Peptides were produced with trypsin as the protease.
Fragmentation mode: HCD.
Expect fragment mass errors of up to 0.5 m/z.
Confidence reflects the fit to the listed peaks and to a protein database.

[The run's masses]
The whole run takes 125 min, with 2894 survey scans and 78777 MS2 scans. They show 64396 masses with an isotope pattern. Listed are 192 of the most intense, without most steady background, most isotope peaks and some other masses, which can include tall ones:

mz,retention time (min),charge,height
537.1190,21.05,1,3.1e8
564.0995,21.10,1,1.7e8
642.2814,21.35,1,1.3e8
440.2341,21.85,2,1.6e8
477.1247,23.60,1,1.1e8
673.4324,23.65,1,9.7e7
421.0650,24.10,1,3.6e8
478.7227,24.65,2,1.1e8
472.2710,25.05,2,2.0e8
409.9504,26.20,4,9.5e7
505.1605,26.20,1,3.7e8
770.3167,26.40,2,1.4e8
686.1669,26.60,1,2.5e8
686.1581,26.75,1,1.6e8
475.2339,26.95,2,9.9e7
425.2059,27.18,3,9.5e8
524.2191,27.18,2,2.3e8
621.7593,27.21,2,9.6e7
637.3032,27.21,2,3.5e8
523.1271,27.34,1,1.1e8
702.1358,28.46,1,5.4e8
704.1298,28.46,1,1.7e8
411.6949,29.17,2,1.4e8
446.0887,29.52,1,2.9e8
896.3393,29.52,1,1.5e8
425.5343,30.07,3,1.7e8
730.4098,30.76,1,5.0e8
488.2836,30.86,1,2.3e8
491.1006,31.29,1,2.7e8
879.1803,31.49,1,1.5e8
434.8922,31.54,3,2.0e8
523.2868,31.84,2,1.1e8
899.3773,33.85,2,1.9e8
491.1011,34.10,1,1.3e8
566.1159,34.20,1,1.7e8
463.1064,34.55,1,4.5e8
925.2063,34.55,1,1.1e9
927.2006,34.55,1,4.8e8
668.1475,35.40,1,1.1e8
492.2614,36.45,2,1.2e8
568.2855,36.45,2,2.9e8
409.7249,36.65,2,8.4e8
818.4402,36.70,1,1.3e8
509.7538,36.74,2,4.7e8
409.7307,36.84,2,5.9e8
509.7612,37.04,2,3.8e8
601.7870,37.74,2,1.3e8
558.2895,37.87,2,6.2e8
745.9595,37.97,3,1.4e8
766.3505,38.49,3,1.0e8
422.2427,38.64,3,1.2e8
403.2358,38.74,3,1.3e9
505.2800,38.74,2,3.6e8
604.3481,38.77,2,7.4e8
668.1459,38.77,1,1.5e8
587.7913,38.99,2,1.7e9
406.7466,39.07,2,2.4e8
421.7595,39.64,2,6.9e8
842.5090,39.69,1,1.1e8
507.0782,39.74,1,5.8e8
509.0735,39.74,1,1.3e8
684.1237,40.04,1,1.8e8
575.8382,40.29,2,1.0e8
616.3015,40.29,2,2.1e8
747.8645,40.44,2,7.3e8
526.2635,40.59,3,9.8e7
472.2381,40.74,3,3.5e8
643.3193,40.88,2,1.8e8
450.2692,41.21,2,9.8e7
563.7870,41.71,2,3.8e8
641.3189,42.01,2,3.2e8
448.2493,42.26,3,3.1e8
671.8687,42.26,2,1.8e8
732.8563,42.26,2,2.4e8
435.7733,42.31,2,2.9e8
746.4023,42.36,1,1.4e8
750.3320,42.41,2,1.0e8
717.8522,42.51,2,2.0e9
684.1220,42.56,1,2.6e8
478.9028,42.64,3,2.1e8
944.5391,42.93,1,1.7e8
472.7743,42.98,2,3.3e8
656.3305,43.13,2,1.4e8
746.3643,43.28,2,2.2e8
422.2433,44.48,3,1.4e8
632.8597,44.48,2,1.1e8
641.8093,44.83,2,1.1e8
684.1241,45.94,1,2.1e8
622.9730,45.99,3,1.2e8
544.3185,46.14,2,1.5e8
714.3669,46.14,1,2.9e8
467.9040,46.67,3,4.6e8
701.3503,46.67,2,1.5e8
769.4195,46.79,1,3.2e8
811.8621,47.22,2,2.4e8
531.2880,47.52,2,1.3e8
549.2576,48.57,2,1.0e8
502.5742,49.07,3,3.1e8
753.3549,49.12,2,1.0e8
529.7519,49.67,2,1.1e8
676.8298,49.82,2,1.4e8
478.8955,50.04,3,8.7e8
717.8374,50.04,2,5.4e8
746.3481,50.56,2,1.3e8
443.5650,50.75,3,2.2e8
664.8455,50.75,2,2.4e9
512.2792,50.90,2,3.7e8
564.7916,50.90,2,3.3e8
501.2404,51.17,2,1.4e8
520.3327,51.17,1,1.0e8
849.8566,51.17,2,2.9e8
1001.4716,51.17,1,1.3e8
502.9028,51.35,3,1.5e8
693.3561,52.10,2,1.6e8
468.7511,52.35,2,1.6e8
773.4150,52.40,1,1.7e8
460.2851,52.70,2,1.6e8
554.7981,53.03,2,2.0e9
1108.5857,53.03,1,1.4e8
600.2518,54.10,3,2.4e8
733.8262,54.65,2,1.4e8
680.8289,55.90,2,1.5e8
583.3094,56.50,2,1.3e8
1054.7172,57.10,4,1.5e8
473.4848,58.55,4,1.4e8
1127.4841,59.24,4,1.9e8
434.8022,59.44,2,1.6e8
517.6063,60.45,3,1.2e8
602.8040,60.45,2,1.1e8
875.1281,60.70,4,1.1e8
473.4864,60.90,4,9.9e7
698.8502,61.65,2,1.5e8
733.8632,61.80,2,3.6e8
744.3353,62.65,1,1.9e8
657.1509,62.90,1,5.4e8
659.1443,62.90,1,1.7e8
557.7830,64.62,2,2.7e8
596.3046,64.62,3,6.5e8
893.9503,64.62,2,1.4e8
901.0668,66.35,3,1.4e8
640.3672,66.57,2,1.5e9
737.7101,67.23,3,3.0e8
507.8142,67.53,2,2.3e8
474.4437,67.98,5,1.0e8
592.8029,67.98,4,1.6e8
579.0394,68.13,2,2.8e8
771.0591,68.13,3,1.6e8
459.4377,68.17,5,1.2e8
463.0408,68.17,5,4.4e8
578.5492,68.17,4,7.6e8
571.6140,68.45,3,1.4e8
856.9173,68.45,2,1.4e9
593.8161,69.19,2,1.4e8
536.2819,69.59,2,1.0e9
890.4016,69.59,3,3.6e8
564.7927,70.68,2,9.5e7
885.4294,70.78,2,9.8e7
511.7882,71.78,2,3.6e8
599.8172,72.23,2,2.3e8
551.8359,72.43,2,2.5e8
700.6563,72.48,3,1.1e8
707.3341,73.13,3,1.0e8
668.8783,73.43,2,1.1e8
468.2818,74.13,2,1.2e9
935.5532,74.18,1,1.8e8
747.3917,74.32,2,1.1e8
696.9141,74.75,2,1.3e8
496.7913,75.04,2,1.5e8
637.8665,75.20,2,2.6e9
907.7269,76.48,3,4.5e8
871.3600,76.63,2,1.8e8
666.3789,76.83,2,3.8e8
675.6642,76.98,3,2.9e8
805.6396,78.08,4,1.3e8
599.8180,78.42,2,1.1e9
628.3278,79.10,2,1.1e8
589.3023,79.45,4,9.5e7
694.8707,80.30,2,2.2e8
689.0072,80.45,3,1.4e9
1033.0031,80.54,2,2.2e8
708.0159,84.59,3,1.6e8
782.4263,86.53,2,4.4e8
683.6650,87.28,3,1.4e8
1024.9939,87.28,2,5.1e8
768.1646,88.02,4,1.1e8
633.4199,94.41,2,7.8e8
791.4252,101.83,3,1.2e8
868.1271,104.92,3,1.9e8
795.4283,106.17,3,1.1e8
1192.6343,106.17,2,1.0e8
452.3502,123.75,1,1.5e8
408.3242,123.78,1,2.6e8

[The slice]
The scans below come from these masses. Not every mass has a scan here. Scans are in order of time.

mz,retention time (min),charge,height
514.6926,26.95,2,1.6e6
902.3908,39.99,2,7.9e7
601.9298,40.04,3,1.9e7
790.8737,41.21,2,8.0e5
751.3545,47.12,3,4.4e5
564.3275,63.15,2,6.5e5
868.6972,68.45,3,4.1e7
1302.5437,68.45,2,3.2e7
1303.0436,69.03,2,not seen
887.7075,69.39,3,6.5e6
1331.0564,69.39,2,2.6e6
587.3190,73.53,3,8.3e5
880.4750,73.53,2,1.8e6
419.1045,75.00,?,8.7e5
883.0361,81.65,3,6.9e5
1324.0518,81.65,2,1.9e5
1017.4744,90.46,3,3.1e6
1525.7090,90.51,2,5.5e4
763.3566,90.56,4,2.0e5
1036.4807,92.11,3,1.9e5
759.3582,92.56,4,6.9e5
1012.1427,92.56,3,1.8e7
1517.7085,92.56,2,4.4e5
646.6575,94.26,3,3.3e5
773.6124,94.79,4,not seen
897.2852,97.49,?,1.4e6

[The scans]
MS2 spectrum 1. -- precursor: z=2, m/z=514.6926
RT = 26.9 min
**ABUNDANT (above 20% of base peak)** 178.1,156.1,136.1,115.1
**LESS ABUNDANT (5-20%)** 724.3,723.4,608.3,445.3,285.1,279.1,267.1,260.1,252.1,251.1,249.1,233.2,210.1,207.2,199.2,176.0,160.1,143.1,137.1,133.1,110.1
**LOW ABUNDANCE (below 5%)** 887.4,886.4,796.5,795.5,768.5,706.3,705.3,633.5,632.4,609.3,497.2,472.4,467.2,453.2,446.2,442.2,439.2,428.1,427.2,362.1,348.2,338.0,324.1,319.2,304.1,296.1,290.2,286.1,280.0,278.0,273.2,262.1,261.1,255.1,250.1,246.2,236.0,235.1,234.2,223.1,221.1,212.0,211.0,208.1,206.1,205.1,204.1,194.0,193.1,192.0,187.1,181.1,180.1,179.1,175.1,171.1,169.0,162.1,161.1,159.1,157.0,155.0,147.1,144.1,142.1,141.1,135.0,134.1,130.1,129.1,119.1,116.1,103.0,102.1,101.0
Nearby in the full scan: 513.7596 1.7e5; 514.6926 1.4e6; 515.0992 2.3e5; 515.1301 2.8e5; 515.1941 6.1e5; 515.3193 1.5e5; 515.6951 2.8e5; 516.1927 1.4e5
Fragment assignments: 156.1 y1 +H, 285.1 y2 +E, 445.3 y3 +C[Carbamidomethyl], 608.3 y4 +Y, 723.4 y5 +D, 886.4 y6 +Y, 143.1 b2 +AA, 267.1 y2-H2O, 427.2 y3-H2O, 115.1 a2, 110.1 imm(H), 136.1 imm(Y), 446.2 y3 13C, 609.3 y4 13C, 724.3 y5 13C, 887.4 y6 13C
Peptide candidates: {"AAYDYC[Carbamidomethyl]EH": "high, 99%"}

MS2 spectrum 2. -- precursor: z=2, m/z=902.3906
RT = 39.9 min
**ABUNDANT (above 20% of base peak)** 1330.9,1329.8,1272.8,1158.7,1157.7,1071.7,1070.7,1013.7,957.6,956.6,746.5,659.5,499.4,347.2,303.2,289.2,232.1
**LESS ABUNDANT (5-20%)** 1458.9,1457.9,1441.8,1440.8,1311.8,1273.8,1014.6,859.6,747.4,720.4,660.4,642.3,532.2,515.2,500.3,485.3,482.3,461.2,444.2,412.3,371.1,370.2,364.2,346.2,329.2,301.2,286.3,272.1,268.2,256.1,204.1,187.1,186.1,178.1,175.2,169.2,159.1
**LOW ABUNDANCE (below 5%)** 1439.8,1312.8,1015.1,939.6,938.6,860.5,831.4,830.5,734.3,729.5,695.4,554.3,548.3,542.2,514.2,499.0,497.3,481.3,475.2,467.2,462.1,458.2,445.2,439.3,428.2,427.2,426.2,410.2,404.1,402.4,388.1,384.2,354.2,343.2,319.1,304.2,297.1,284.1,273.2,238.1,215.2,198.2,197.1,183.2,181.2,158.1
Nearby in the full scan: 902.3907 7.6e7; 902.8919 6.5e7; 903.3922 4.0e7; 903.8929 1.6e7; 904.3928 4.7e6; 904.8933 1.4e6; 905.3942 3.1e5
Fragment assignments: 175.2 y1 +R, 232.1 y2 +G, 303.2 y3 +A, 402.4 y4 +V, 499.4 y5 +P, 659.5 y6 +C[Carbamidomethyl], 746.5 y7 +S, 859.6 y8 +L, 956.6 y9 +P, 1013.7 y10 +G, 1070.7 y11 +G, 1157.7 y12 +S, 1272.8 y13 +D, 1329.8 y14 +G, 1457.9 y15 +Q, 187.1 b2 +DA, 347.2 b3 +C[Carbamidomethyl], 475.2 b4 +Q, 734.3 b7 +GDS, 215.2 y2-NH3, 286.3 y3-NH3, 642.3 y6-NH3, 938.6 y9-H2O, 939.6 y9-NH3, 1311.8 y14-H2O, 1439.8 y15-H2O, 1440.8 y15-NH3, 169.2 b2-H2O, 329.2 b3-H2O, 458.2 b4-NH3, 514.2 b5-H2O, 515.2 b5-NH3, 830.5 b9-H2O, 831.4 b9-NH3, 159.1 a2, 500.3 y5 13C, 660.4 y6 13C, 747.4 y7 13C, 860.5 y8 13C, 957.6 y9 13C, 1014.6 y10 13C, 1071.7 y11 13C, 1158.7 y12 13C, 1273.8 y13 13C, 1330.9 y14 13C, 1441.8 y15-NH3 13C, 1458.9 y15 13C
Peptide candidates: {"DAC[Carbamidomethyl]QGDSGGPLSC[Carbamidomethyl]PVAGR": "high, 99%"}

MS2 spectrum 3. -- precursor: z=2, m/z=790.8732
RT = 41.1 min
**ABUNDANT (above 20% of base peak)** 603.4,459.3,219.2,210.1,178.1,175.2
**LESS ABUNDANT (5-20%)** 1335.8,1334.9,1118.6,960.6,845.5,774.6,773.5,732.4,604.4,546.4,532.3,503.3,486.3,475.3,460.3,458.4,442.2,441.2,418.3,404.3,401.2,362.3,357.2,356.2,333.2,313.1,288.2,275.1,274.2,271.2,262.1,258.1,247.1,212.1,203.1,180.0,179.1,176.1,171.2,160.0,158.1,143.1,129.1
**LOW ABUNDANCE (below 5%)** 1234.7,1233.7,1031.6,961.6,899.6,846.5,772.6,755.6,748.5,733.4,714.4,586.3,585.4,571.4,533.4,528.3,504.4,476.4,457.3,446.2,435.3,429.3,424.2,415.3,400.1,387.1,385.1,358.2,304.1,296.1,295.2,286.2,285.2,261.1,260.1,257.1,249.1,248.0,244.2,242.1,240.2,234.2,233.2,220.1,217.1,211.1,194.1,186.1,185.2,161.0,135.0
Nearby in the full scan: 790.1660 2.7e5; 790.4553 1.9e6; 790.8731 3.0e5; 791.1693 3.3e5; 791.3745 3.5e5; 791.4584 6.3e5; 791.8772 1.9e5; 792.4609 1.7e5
Fragment assignments: 362.3 y3 +SQK, 459.3 y4 +P, 546.4 y5 +S, 732.4 y7 +EG, 845.5 y8 +L, 1031.6 y10 +AD, 1118.6 y11 +S, 247.1 b2 +VF, 129.1 y1-H2O, 528.3 y5-H2O, 585.4 y6-H2O, 586.3 y6-NH3, 714.4 y7-H2O, 532.3 b5-H2O, 219.2 a2, 435.3 a4, 603.4 y6 or b6-H2O, 460.3 y4 13C, 733.4 y7 13C, 846.5 y8 13C
Peptide candidates: {"VFTDSADLEGSPSQK": "high, 99%"}

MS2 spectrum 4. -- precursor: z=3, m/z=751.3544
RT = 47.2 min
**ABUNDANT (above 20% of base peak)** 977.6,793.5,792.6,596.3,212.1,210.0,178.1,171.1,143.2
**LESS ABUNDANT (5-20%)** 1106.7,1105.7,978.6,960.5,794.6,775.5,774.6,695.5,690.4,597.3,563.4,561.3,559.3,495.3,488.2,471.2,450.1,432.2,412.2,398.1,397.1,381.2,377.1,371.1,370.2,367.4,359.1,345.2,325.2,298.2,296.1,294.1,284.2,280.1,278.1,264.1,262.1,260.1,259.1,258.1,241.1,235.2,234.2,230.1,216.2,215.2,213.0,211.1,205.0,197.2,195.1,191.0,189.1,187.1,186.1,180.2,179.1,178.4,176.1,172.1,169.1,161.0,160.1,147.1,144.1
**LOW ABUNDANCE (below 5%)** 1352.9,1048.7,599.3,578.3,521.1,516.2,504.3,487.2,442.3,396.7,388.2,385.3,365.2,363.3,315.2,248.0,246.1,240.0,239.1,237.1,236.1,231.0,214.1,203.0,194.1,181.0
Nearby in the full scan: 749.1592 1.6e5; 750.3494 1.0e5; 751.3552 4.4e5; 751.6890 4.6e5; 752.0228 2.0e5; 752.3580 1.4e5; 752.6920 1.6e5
Fragment assignments: nothing assigned
Peptide candidates: no peptide assigned

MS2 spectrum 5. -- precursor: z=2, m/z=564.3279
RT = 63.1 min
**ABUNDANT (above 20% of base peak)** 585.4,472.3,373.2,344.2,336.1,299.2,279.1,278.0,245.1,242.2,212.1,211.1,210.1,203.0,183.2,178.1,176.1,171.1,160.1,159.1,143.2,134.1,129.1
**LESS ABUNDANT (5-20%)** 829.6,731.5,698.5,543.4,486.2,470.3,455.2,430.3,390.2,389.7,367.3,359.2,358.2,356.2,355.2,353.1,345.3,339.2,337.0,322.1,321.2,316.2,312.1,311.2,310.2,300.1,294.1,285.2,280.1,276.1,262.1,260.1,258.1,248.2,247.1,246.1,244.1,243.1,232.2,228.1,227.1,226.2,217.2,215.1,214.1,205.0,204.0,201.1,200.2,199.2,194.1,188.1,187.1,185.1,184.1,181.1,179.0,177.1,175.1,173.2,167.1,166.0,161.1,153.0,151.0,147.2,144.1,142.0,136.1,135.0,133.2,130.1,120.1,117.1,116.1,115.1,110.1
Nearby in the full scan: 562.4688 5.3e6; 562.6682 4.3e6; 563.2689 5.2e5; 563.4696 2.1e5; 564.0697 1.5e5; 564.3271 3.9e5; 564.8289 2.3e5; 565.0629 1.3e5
Fragment assignments: 134.1 y1 +D, 344.2 y3 +PI, 472.3 y4 +K, 585.4 y5 +I, 698.5 y6 +L, 829.6 y7 +M, 171.1 b2 +AV, 299.2 b3 +Q, 430.3 b4 +M, 543.4 b5 +L, 455.2 y4-NH3, 143.2 a2
Peptide candidates: {"AVQMLIKPID": "high, 99%"}

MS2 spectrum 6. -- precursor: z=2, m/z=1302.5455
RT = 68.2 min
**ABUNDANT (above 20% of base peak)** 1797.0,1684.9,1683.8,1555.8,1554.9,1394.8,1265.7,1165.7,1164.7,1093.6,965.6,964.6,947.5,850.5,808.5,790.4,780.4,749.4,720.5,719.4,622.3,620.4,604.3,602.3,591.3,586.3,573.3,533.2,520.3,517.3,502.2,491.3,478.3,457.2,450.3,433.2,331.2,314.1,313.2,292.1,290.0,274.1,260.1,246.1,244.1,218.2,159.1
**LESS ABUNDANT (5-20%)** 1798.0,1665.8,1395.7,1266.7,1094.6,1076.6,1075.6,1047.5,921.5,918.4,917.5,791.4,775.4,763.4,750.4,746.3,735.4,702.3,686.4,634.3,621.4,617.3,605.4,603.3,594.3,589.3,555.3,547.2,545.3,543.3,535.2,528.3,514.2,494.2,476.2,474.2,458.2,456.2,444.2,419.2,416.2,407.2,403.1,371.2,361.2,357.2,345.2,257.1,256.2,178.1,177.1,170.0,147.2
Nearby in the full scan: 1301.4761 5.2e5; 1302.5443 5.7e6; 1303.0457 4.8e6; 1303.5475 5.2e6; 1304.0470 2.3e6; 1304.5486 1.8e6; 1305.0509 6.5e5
Fragment assignments: 147.2 y1 +K, 218.2 y2 +A, 491.3 y4 +C[Carbamidomethyl]I, 620.4 y5 +E, 749.4 y6 +E, 850.5 y7 +T, 964.6 y8 +N, 1093.6 y9 +E, 1164.7 y10 +A, 1265.7 y11 +T, 1394.8 y12 +E, 1554.9 y13 +C[Carbamidomethyl], 1683.8 y14 +E, 1797.0 y15 +I, 274.1 b2 +WS, 478.3 b4 +GF, 808.5 b8, 921.5 b9 +I, 602.3 y5-H2O, 947.5 y8-NH3, 1075.6 y9-H2O, 1665.8 y14-H2O, 256.2 b2-H2O, 547.2 b5-H2O, 719.4 b7-H2O, 790.4 b8-H2O, 246.1 a2, 450.3 a4, 780.4 a8, 313.2 b3-H2O or y3-H2O, 331.2 y3 or b3, 621.4 y5 13C, 750.4 y6 13C, 791.4 b8-H2O 13C, 965.6 y8 13C, 1094.6 y9 13C, 1165.7 y10 13C, 1266.7 y11 13C, 1395.7 y12 13C, 1555.8 y13 13C, 1684.9 y14 13C, 1798.0 y15 13C
Peptide candidates: {"WSGFSDGAIEC[Carbamidomethyl]ETAENTEEC[Carbamidomethyl]IAK": "high, 99%"}

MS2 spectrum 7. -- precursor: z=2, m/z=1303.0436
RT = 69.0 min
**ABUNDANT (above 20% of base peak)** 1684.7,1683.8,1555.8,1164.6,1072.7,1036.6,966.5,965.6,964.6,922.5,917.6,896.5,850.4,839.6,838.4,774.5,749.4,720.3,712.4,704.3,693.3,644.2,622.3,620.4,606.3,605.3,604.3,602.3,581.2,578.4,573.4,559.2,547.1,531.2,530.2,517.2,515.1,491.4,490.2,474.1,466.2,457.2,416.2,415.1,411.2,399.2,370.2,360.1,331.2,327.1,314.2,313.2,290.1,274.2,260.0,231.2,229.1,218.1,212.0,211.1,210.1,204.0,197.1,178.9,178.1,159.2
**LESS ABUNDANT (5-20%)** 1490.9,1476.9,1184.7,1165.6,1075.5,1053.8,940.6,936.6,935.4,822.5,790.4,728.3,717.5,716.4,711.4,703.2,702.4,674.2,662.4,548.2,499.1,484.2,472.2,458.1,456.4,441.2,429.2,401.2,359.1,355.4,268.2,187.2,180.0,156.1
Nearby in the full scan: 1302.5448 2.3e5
Fragment assignments: 218.1 y2 +AK, 491.4 y4 +C[Carbamidomethyl]I, 620.4 y5 +E, 749.4 y6 +E, 850.4 y7 +T, 1165.6 y10 +AEN[Deamidated], 1684.7 y14, 274.2 b2 +WS, 602.3 y5-H2O, 662.4 b6-H2O, 790.4 b8-H2O, 313.2 b3-H2O or y3-H2O, 331.2 b3 or y3
Peptide candidates: {"WSGFSDGAIEC[Carbamidomethyl]ETAEN[Deamidated]TEEC[Carbamidomethyl]IAK": "low, 45%", "WSGFSDGAIEC[Carbamidomethyl]ETAENTEEC[Carbamidomethyl]IAK with an M+1 precursor": "very low, 25%"}
Deamidation and a 13C precursor both add about 1 Da.

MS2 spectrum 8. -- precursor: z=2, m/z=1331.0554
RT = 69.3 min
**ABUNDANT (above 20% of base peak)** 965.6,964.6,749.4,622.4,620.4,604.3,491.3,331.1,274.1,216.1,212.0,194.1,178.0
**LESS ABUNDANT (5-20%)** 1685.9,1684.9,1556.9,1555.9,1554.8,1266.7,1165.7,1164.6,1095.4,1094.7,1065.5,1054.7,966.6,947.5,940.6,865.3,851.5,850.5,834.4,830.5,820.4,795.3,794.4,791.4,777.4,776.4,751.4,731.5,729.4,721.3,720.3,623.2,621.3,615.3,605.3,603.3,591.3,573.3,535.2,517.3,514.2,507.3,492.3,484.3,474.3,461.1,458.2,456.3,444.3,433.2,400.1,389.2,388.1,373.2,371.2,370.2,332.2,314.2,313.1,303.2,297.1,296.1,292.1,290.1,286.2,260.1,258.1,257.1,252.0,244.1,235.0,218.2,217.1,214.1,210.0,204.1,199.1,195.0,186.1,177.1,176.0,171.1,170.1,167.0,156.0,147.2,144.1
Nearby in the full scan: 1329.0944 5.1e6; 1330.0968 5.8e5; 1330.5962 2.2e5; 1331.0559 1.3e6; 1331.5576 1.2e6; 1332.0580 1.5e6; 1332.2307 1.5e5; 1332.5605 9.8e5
Relative to scan 6, this peptide measures about 57.02 Da heavier. Recurring here: scan 6's y2, y4, y5, y6, y7, y8, y10 and y13. Moved by the same mass: scan 6's b2 to 331.1, b4 to 535.2, b8 to 865.3.
Fragment assignments: 147.2 y1 +K, 218.2 y2 +A, 491.3 y4 +C[Carbamidomethyl]I, 620.4 y5 +E, 749.4 y6 +E, 850.5 y7 +T, 964.6 y8 +N, 1164.6 y10 +AE, 1554.8 y13 +C[Carbamidomethyl]ET, 244.1 b1 +[Carbamidomethyl]-W, 331.1 b2 +S, 388.1 b3 +G, 535.2 b4 +F, 622.4 b5 +S, 794.4 b7 +DG, 865.3 b8 +A, 947.5 y8-NH3, 313.1 b2-H2O, 370.2 b3-H2O, 517.3 b4-H2O, 604.3 b5-H2O, 776.4 b7-H2O, 216.1 a1, 303.2 a2, 507.3 a4, 492.3 y4 13C, 605.3 b5-H2O 13C, 621.3 y5 13C, 965.6 y8 13C
Peptide candidates: {"[Carbamidomethyl]-WSGFSDGAIEC[Carbamidomethyl]ETAENTEEC[Carbamidomethyl]IAK": "fairly high, 85%"}

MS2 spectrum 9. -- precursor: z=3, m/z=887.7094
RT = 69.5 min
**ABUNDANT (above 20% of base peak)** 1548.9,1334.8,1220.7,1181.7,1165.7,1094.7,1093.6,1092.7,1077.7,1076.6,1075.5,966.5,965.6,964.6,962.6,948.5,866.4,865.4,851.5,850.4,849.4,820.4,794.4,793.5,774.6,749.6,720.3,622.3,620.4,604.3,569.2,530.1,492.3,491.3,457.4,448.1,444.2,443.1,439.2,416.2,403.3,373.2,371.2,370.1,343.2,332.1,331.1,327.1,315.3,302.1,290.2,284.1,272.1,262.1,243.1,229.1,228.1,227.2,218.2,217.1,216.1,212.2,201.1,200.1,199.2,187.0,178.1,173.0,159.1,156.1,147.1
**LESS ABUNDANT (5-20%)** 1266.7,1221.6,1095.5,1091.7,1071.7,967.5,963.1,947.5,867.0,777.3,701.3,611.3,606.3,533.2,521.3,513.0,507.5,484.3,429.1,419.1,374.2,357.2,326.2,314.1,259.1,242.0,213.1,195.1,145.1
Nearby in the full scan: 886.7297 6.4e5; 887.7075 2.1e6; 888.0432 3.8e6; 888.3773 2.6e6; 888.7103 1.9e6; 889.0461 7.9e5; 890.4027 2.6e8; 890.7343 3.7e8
The same neutral mass as scan 8, at another charge and at about the same time. Shared peaks include that scan's b7, b8, y1, y2, y4, y5, y7 and y8.
Fragment assignments: 147.1 y1 +K, 218.2 y2 +A, 491.3 y4 +C[Carbamidomethyl]I, 620.4 y5 +E, 850.4 y7 +TE, 964.6 y8 +N, 1093.6 y9 +E, 963.1 y17²⁺, 331.1 b2 +[Carbamidomethyl]-WS, 622.3 b5 +GFS, 794.4 b7 +DG, 865.4 b8 +A, 849.4 b15²⁺, 200.1 y2-H2O, 947.5 y8-NH3, 604.3 b5-H2O, 216.1 a1, 159.1 imm(W), 1094.7 y9 13C
Peptide candidates: {"[Carbamidomethyl]-WSGFSDGAIEC[Carbamidomethyl]ETAENTEEC[Carbamidomethyl]IAK": "medium, 75%"}

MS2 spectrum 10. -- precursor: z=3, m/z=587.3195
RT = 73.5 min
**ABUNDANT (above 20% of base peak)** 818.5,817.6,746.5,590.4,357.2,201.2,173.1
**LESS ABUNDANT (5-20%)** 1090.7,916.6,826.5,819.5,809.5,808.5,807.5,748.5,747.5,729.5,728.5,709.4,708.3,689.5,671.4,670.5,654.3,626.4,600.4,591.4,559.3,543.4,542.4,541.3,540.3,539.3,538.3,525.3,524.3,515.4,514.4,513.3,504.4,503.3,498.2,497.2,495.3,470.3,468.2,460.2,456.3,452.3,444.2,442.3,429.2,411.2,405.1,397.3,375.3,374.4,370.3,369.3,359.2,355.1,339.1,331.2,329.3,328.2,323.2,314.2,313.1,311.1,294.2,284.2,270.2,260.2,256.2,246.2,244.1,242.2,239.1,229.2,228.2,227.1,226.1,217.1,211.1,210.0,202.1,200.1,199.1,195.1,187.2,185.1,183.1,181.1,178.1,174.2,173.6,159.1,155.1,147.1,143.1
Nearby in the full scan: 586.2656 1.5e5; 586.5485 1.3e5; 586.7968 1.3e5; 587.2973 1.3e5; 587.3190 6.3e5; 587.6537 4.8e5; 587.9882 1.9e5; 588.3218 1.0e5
Fragment assignments: 147.1 y1 +K, 260.2 y2 +L, 374.4 y3 +N, 503.3 y4 +E, 590.4 y5 +S, 689.5 y6 +V, 746.5 y7 +G, 817.6 y8 +A, 916.6 y9 +V, 1090.7 y11 +SS, 201.2 b2 +TV, 314.2 b3 +L, 429.2 b4 +D, 542.4 b5 +L, 670.5 b6 +Q, 807.5 b16²⁺, 671.4 y6-H2O, 728.5 y7-H2O, 183.1 b2-H2O, 411.2 b4-H2O, 524.3 b5-H2O, 826.5 b8-H2O, 173.1 a2, 514.4 a5, 591.4 y5 13C, 747.5 y7 13C, 818.5 y8 13C
Peptide candidates: {"TVLDLQSSVAGVSENLK": "high, 99%"}

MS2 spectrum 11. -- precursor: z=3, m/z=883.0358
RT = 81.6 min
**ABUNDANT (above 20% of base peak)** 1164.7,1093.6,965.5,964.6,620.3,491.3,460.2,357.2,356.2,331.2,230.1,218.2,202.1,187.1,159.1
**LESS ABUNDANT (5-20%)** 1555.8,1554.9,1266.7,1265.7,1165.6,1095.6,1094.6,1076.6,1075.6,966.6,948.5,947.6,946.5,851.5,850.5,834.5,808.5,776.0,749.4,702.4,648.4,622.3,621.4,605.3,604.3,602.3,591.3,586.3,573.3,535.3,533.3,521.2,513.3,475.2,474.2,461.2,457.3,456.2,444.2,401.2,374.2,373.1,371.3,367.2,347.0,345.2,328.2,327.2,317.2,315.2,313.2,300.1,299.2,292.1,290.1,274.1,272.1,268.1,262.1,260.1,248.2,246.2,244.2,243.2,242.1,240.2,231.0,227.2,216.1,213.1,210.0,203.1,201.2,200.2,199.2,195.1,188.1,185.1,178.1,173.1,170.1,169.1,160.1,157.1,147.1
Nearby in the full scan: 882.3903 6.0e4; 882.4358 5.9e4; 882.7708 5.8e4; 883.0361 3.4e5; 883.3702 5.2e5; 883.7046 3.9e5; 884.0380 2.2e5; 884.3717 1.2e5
Compared with scan 8, this peptide measures about 14.01 Da lighter. Recurring here: that scan's y1, y2, y4, y5, y6, y7, y8 and y10. Shifted by that mass: scan 8's b1 to 230.1, b2 to 317.2, b3 to 374.2, b4 to 521.2.
Fragment assignments: 147.1 y1 +K, 218.2 y2 +A, 331.2 y3 +I, 491.3 y4 +C[Carbamidomethyl], 620.3 y5 +E, 749.4 y6 +E, 850.5 y7 +T, 964.6 y8 +N, 1164.7 y10 +AE, 1265.7 y11 +T, 230.1 b1 +[Carbamyl]-W, 317.2 b2 +S, 374.2 b3 +G, 521.2 b4 +F, 200.2 y2-H2O, 602.3 y5-H2O, 299.2 b2-H2O, 356.2 b3-H2O, 202.1 a1, 946.5 b9-H2O or y8-H2O, 1075.6 y9-H2O or b10-H2O, 1093.6 y9 or b10, 1554.9 y13 or b14, 159.1 imm(W), 965.5 y8 13C, 1165.6 y10 13C, 1266.7 y11 13C
Peptide candidates: {"[Carbamyl]-WSGFSDGAIEC[Carbamidomethyl]ETAENTEEC[Carbamidomethyl]IAK": "fairly high, 90%"}

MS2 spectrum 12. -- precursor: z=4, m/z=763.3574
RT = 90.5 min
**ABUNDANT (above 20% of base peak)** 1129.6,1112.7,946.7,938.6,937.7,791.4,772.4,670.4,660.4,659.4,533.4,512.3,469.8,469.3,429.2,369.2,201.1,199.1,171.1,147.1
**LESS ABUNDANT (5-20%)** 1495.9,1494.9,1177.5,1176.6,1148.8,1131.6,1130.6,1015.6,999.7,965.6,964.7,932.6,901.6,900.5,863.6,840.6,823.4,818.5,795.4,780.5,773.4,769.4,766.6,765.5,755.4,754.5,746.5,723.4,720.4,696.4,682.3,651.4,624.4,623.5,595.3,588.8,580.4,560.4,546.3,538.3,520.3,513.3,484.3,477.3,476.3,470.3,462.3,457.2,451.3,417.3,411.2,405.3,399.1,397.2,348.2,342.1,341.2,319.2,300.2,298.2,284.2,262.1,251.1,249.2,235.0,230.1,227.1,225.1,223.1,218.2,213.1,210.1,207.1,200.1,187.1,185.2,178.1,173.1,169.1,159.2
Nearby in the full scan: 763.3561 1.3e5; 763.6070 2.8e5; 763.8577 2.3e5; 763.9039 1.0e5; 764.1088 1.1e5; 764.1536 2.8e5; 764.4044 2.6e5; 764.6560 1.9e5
Fragment assignments: 147.1 y1 +K, 218.2 y2 +A, 319.2 y3 +T, 477.3 y5 +SA, 624.4 y6 +M[Oxidation], 818.5 y8 +GH, 932.6 y9 +N, 1176.6 y11 +DE, 588.8 y11²⁺, 213.1 b2 +DP, 342.1 b3 +E, 399.1 b4 +G, 512.3 b5 +L, 659.4 b6 +F, 772.4 b7 +L, 900.5 b8 +Q, 1015.6 b9 +D, 1129.6 b10 +N, 937.7 b17²⁺, 185.2 a2, 484.3 a5, 513.3 b5 13C, 773.4 b7 13C, 1130.6 b10 13C, 1177.5 y11 13C
Peptide candidates: {"DPEGLFLQDNIVAEFSVDENGHM[Oxidation]SATAK": "high, 99%"}

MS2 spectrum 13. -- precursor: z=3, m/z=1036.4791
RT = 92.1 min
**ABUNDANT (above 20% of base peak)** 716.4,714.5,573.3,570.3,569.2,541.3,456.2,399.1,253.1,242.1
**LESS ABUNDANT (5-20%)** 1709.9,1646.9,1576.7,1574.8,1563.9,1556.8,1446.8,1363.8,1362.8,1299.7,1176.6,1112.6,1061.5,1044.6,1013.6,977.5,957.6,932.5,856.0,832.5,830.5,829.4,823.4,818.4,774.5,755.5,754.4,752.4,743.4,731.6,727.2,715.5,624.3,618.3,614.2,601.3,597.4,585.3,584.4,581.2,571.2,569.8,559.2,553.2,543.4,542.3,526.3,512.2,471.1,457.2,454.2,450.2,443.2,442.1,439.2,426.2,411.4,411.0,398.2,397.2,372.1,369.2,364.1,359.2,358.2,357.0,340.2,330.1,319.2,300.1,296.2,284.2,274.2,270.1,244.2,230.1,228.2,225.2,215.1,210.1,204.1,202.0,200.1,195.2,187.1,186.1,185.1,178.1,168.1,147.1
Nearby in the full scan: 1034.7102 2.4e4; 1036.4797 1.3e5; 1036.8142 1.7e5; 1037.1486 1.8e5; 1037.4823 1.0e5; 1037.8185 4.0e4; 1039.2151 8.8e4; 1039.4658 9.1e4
Relative to scan 12, the neutral mass is about 57.01 Da heavier. Shared peaks include that scan's y1, y3, y6, y8, y9 and y11. Moved by the same mass: scan 12's b2 to 270.1, b3 to 399.1, b4 to 456.2, b5 to 569.2, b6 to 716.4.
Fragment assignments: 147.1 y1 +K, 319.2 y3 +TA, 624.3 y6 +M[Oxidation]SA, 818.4 y8 +GH, 932.5 y9 +N, 1061.5 y10 +E, 1176.6 y11 +D, 1362.8 y13 +SV, 755.5 y14²⁺ +F, 1709.9 y16 +AE, 270.1 b2 +[Carbamidomethyl]-DP, 399.1 b3 +E, 456.2 b4 +G, 569.2 b5 +L, 716.4 b6 +F, 829.4 b7 +L, 1299.7 b11, 743.4 y7-H2O, 242.1 a2, 957.6 b17-H2O²⁺ or b8, 1044.6 a9 or y10-NH3, 457.2 b4 13C
Peptide candidates: {"[Carbamidomethyl]-DPEGLFLQDNIVAEFSVDENGHM[Oxidation]SATAK": "medium, 75%"}

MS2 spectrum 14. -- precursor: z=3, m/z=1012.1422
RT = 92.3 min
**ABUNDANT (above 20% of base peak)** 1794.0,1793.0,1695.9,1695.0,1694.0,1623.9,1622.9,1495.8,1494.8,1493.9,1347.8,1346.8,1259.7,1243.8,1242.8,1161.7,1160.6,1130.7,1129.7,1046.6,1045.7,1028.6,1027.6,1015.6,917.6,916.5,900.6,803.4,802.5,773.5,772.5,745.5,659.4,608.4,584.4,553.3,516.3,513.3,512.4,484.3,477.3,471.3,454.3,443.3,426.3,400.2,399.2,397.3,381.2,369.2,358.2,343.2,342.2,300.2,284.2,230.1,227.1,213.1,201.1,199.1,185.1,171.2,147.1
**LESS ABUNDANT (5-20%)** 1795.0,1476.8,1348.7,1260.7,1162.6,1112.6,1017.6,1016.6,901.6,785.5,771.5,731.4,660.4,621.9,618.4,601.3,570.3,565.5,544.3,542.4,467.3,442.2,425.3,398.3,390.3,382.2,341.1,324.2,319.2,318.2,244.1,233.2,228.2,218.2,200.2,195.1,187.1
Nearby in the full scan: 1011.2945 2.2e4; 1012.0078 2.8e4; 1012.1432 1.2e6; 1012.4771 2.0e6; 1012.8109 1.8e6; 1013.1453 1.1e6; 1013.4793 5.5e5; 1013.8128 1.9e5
Against scan 12, the neutral mass is about 16.00 Da lighter. The peaks in common include scan 12's b6, b7, b8, b9, b10, y1, y2 and y5. Moved by the same mass: that scan's y6 to 608.4, y8 to 802.5, y9 to 916.5, y11 to 1160.6.
Fragment assignments: 147.1 y1 +K, 218.2 y2 +A, 390.3 y4 +AT, 477.3 y5 +S, 608.4 y6 +M, 745.5 y7 +H, 802.5 y8 +G, 916.5 y9 +N, 1045.7 y10 +E, 1160.6 y11 +D, 1259.7 y12 +V, 1346.8 y13 +S, 1493.9 y14 +F, 1622.9 y15 +E, 1694.0 y16 +A, 1793.0 y17 +V, 213.1 b2 +DP, 342.2 b3 +E, 399.2 b4 +G, 512.4 b5 +L, 659.4 b6 +F, 772.5 b7 +L, 900.6 b8 +Q, 1015.6 b9 +D, 1129.7 b10 +N, 1242.8 b11 +I, 771.5 b14²⁺ +VAE, 785.5 y8-NH3, 1027.6 y10-H2O, 1028.6 y10-NH3, 195.1 b2-H2O, 324.2 b3-H2O, 381.2 b4-H2O, 1112.6 b10-NH3, 185.1 a2, 565.5 y16³⁺ or b10²⁺, 400.2 b4 13C, 513.3 b5 13C, 660.4 b6 13C, 773.5 b7 13C, 803.4 y8 13C, 901.6 b8 13C, 917.6 y9 13C, 1016.6 b9 13C, 1046.6 y10 13C, 1130.7 b10 13C, 1161.7 y11 13C, 1243.8 b11 13C, 1260.7 y12 13C, 1347.8 y13 13C, 1494.8 y14 13C, 1623.9 y15 13C, 1695.0 y16 13C, 1794.0 y17 13C
Peptide candidates: {"DPEGLFLQDNIVAEFSVDENGHMSATAK": "high, 99%"}

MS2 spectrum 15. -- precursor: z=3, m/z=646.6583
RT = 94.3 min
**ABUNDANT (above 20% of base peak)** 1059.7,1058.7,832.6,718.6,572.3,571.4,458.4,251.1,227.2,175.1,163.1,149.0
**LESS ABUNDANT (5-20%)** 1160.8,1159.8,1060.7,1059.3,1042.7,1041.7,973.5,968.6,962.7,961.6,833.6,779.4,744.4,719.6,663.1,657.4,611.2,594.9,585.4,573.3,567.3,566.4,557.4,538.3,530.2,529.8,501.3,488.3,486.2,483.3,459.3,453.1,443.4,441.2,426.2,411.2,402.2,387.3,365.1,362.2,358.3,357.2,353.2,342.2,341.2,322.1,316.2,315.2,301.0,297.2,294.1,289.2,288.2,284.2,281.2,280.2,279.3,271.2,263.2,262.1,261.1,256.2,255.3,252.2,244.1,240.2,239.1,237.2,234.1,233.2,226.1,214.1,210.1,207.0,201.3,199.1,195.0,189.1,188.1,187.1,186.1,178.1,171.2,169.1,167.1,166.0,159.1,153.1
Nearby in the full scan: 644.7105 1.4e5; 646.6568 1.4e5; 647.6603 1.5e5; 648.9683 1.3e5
Fragment assignments: 175.1 y1 +R, 288.2 y2 +L, 387.3 y3 +V, 458.4 y4 +A, 571.4 y5 +L, 718.6 y6 +F, 832.6 y7 +N, 961.6 y8 +E, 1058.7 y9 +P, 530.2 y9²⁺, 1159.8 y10 +T, 279.3 b2 +DY, 566.4 b5 +TGE, 779.4 b7 +NV, 271.2 y2-NH3, 261.1 b2-H2O, 362.2 b3-H2O, 251.1 a2, 538.3 a5, 459.3 y4 13C, 572.3 y5 13C, 719.6 y6 13C, 833.6 y7 13C, 962.7 y8 13C, 1160.8 y10 13C
Peptide candidates: {"DYTGENVTPENFLAVLR": "high, 99%"}

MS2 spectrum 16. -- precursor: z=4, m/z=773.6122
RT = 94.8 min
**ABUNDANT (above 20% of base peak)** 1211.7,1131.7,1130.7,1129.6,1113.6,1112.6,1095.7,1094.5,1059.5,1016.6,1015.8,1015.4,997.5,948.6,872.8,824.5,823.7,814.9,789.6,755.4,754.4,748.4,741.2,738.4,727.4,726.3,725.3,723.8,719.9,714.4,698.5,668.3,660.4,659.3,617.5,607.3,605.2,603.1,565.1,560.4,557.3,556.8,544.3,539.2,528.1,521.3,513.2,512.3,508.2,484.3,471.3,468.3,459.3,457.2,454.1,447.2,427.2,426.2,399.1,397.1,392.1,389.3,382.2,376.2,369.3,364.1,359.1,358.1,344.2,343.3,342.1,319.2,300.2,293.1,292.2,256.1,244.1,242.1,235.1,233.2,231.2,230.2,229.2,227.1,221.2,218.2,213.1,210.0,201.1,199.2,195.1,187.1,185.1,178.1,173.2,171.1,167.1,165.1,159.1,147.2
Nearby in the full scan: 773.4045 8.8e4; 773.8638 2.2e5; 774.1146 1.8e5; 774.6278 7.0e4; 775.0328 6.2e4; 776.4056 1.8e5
Fragment assignments: nothing assigned
Peptide candidates: no reliable match

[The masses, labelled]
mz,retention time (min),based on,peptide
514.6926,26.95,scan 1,AAYDYC[Carbamidomethyl]EH
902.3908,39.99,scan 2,DAC[Carbamidomethyl]QGDSGGPLSC[Carbamidomethyl]PVAGR
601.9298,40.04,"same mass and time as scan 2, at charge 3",DAC[Carbamidomethyl]QGDSGGPLSC[Carbamidomethyl]PVAGR
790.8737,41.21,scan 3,VFTDSADLEGSPSQK
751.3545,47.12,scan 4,unassigned
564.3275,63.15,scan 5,AVQMLIKPID
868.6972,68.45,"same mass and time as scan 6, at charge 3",WSGFSDGAIEC[Carbamidomethyl]ETAENTEEC[Carbamidomethyl]IAK
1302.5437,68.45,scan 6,WSGFSDGAIEC[Carbamidomethyl]ETAENTEEC[Carbamidomethyl]IAK
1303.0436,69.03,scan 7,WSGFSDGAIEC[Carbamidomethyl]ETAEN[Deamidated]TEEC[Carbamidomethyl]IAK (only a guess)
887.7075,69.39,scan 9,[Carbamidomethyl]-WSGFSDGAIEC[Carbamidomethyl]ETAENTEEC[Carbamidomethyl]IAK (uncertain)
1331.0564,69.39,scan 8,[Carbamidomethyl]-WSGFSDGAIEC[Carbamidomethyl]ETAENTEEC[Carbamidomethyl]IAK
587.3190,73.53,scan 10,TVLDLQSSVAGVSENLK
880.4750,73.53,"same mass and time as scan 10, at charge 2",TVLDLQSSVAGVSENLK
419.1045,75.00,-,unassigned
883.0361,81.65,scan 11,[Carbamyl]-WSGFSDGAIEC[Carbamidomethyl]ETAENTEEC[Carbamidomethyl]IAK
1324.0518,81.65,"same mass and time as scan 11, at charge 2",[Carbamyl]-WSGFSDGAIEC[Carbamidomethyl]ETAENTEEC[Carbamidomethyl]IAK
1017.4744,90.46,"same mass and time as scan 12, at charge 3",DPEGLFLQDNIVAEFSVDENGHM[Oxidation]SATAK
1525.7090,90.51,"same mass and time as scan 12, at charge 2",DPEGLFLQDNIVAEFSVDENGHM[Oxidation]SATAK
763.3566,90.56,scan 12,DPEGLFLQDNIVAEFSVDENGHM[Oxidation]SATAK
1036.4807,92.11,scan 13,[Carbamidomethyl]-DPEGLFLQDNIVAEFSVDENGHM[Oxidation]SATAK (uncertain)
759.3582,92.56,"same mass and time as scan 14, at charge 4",DPEGLFLQDNIVAEFSVDENGHMSATAK
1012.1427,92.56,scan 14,DPEGLFLQDNIVAEFSVDENGHMSATAK
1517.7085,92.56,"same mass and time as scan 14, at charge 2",DPEGLFLQDNIVAEFSVDENGHMSATAK
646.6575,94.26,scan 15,DYTGENVTPENFLAVLR
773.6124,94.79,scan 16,unassigned
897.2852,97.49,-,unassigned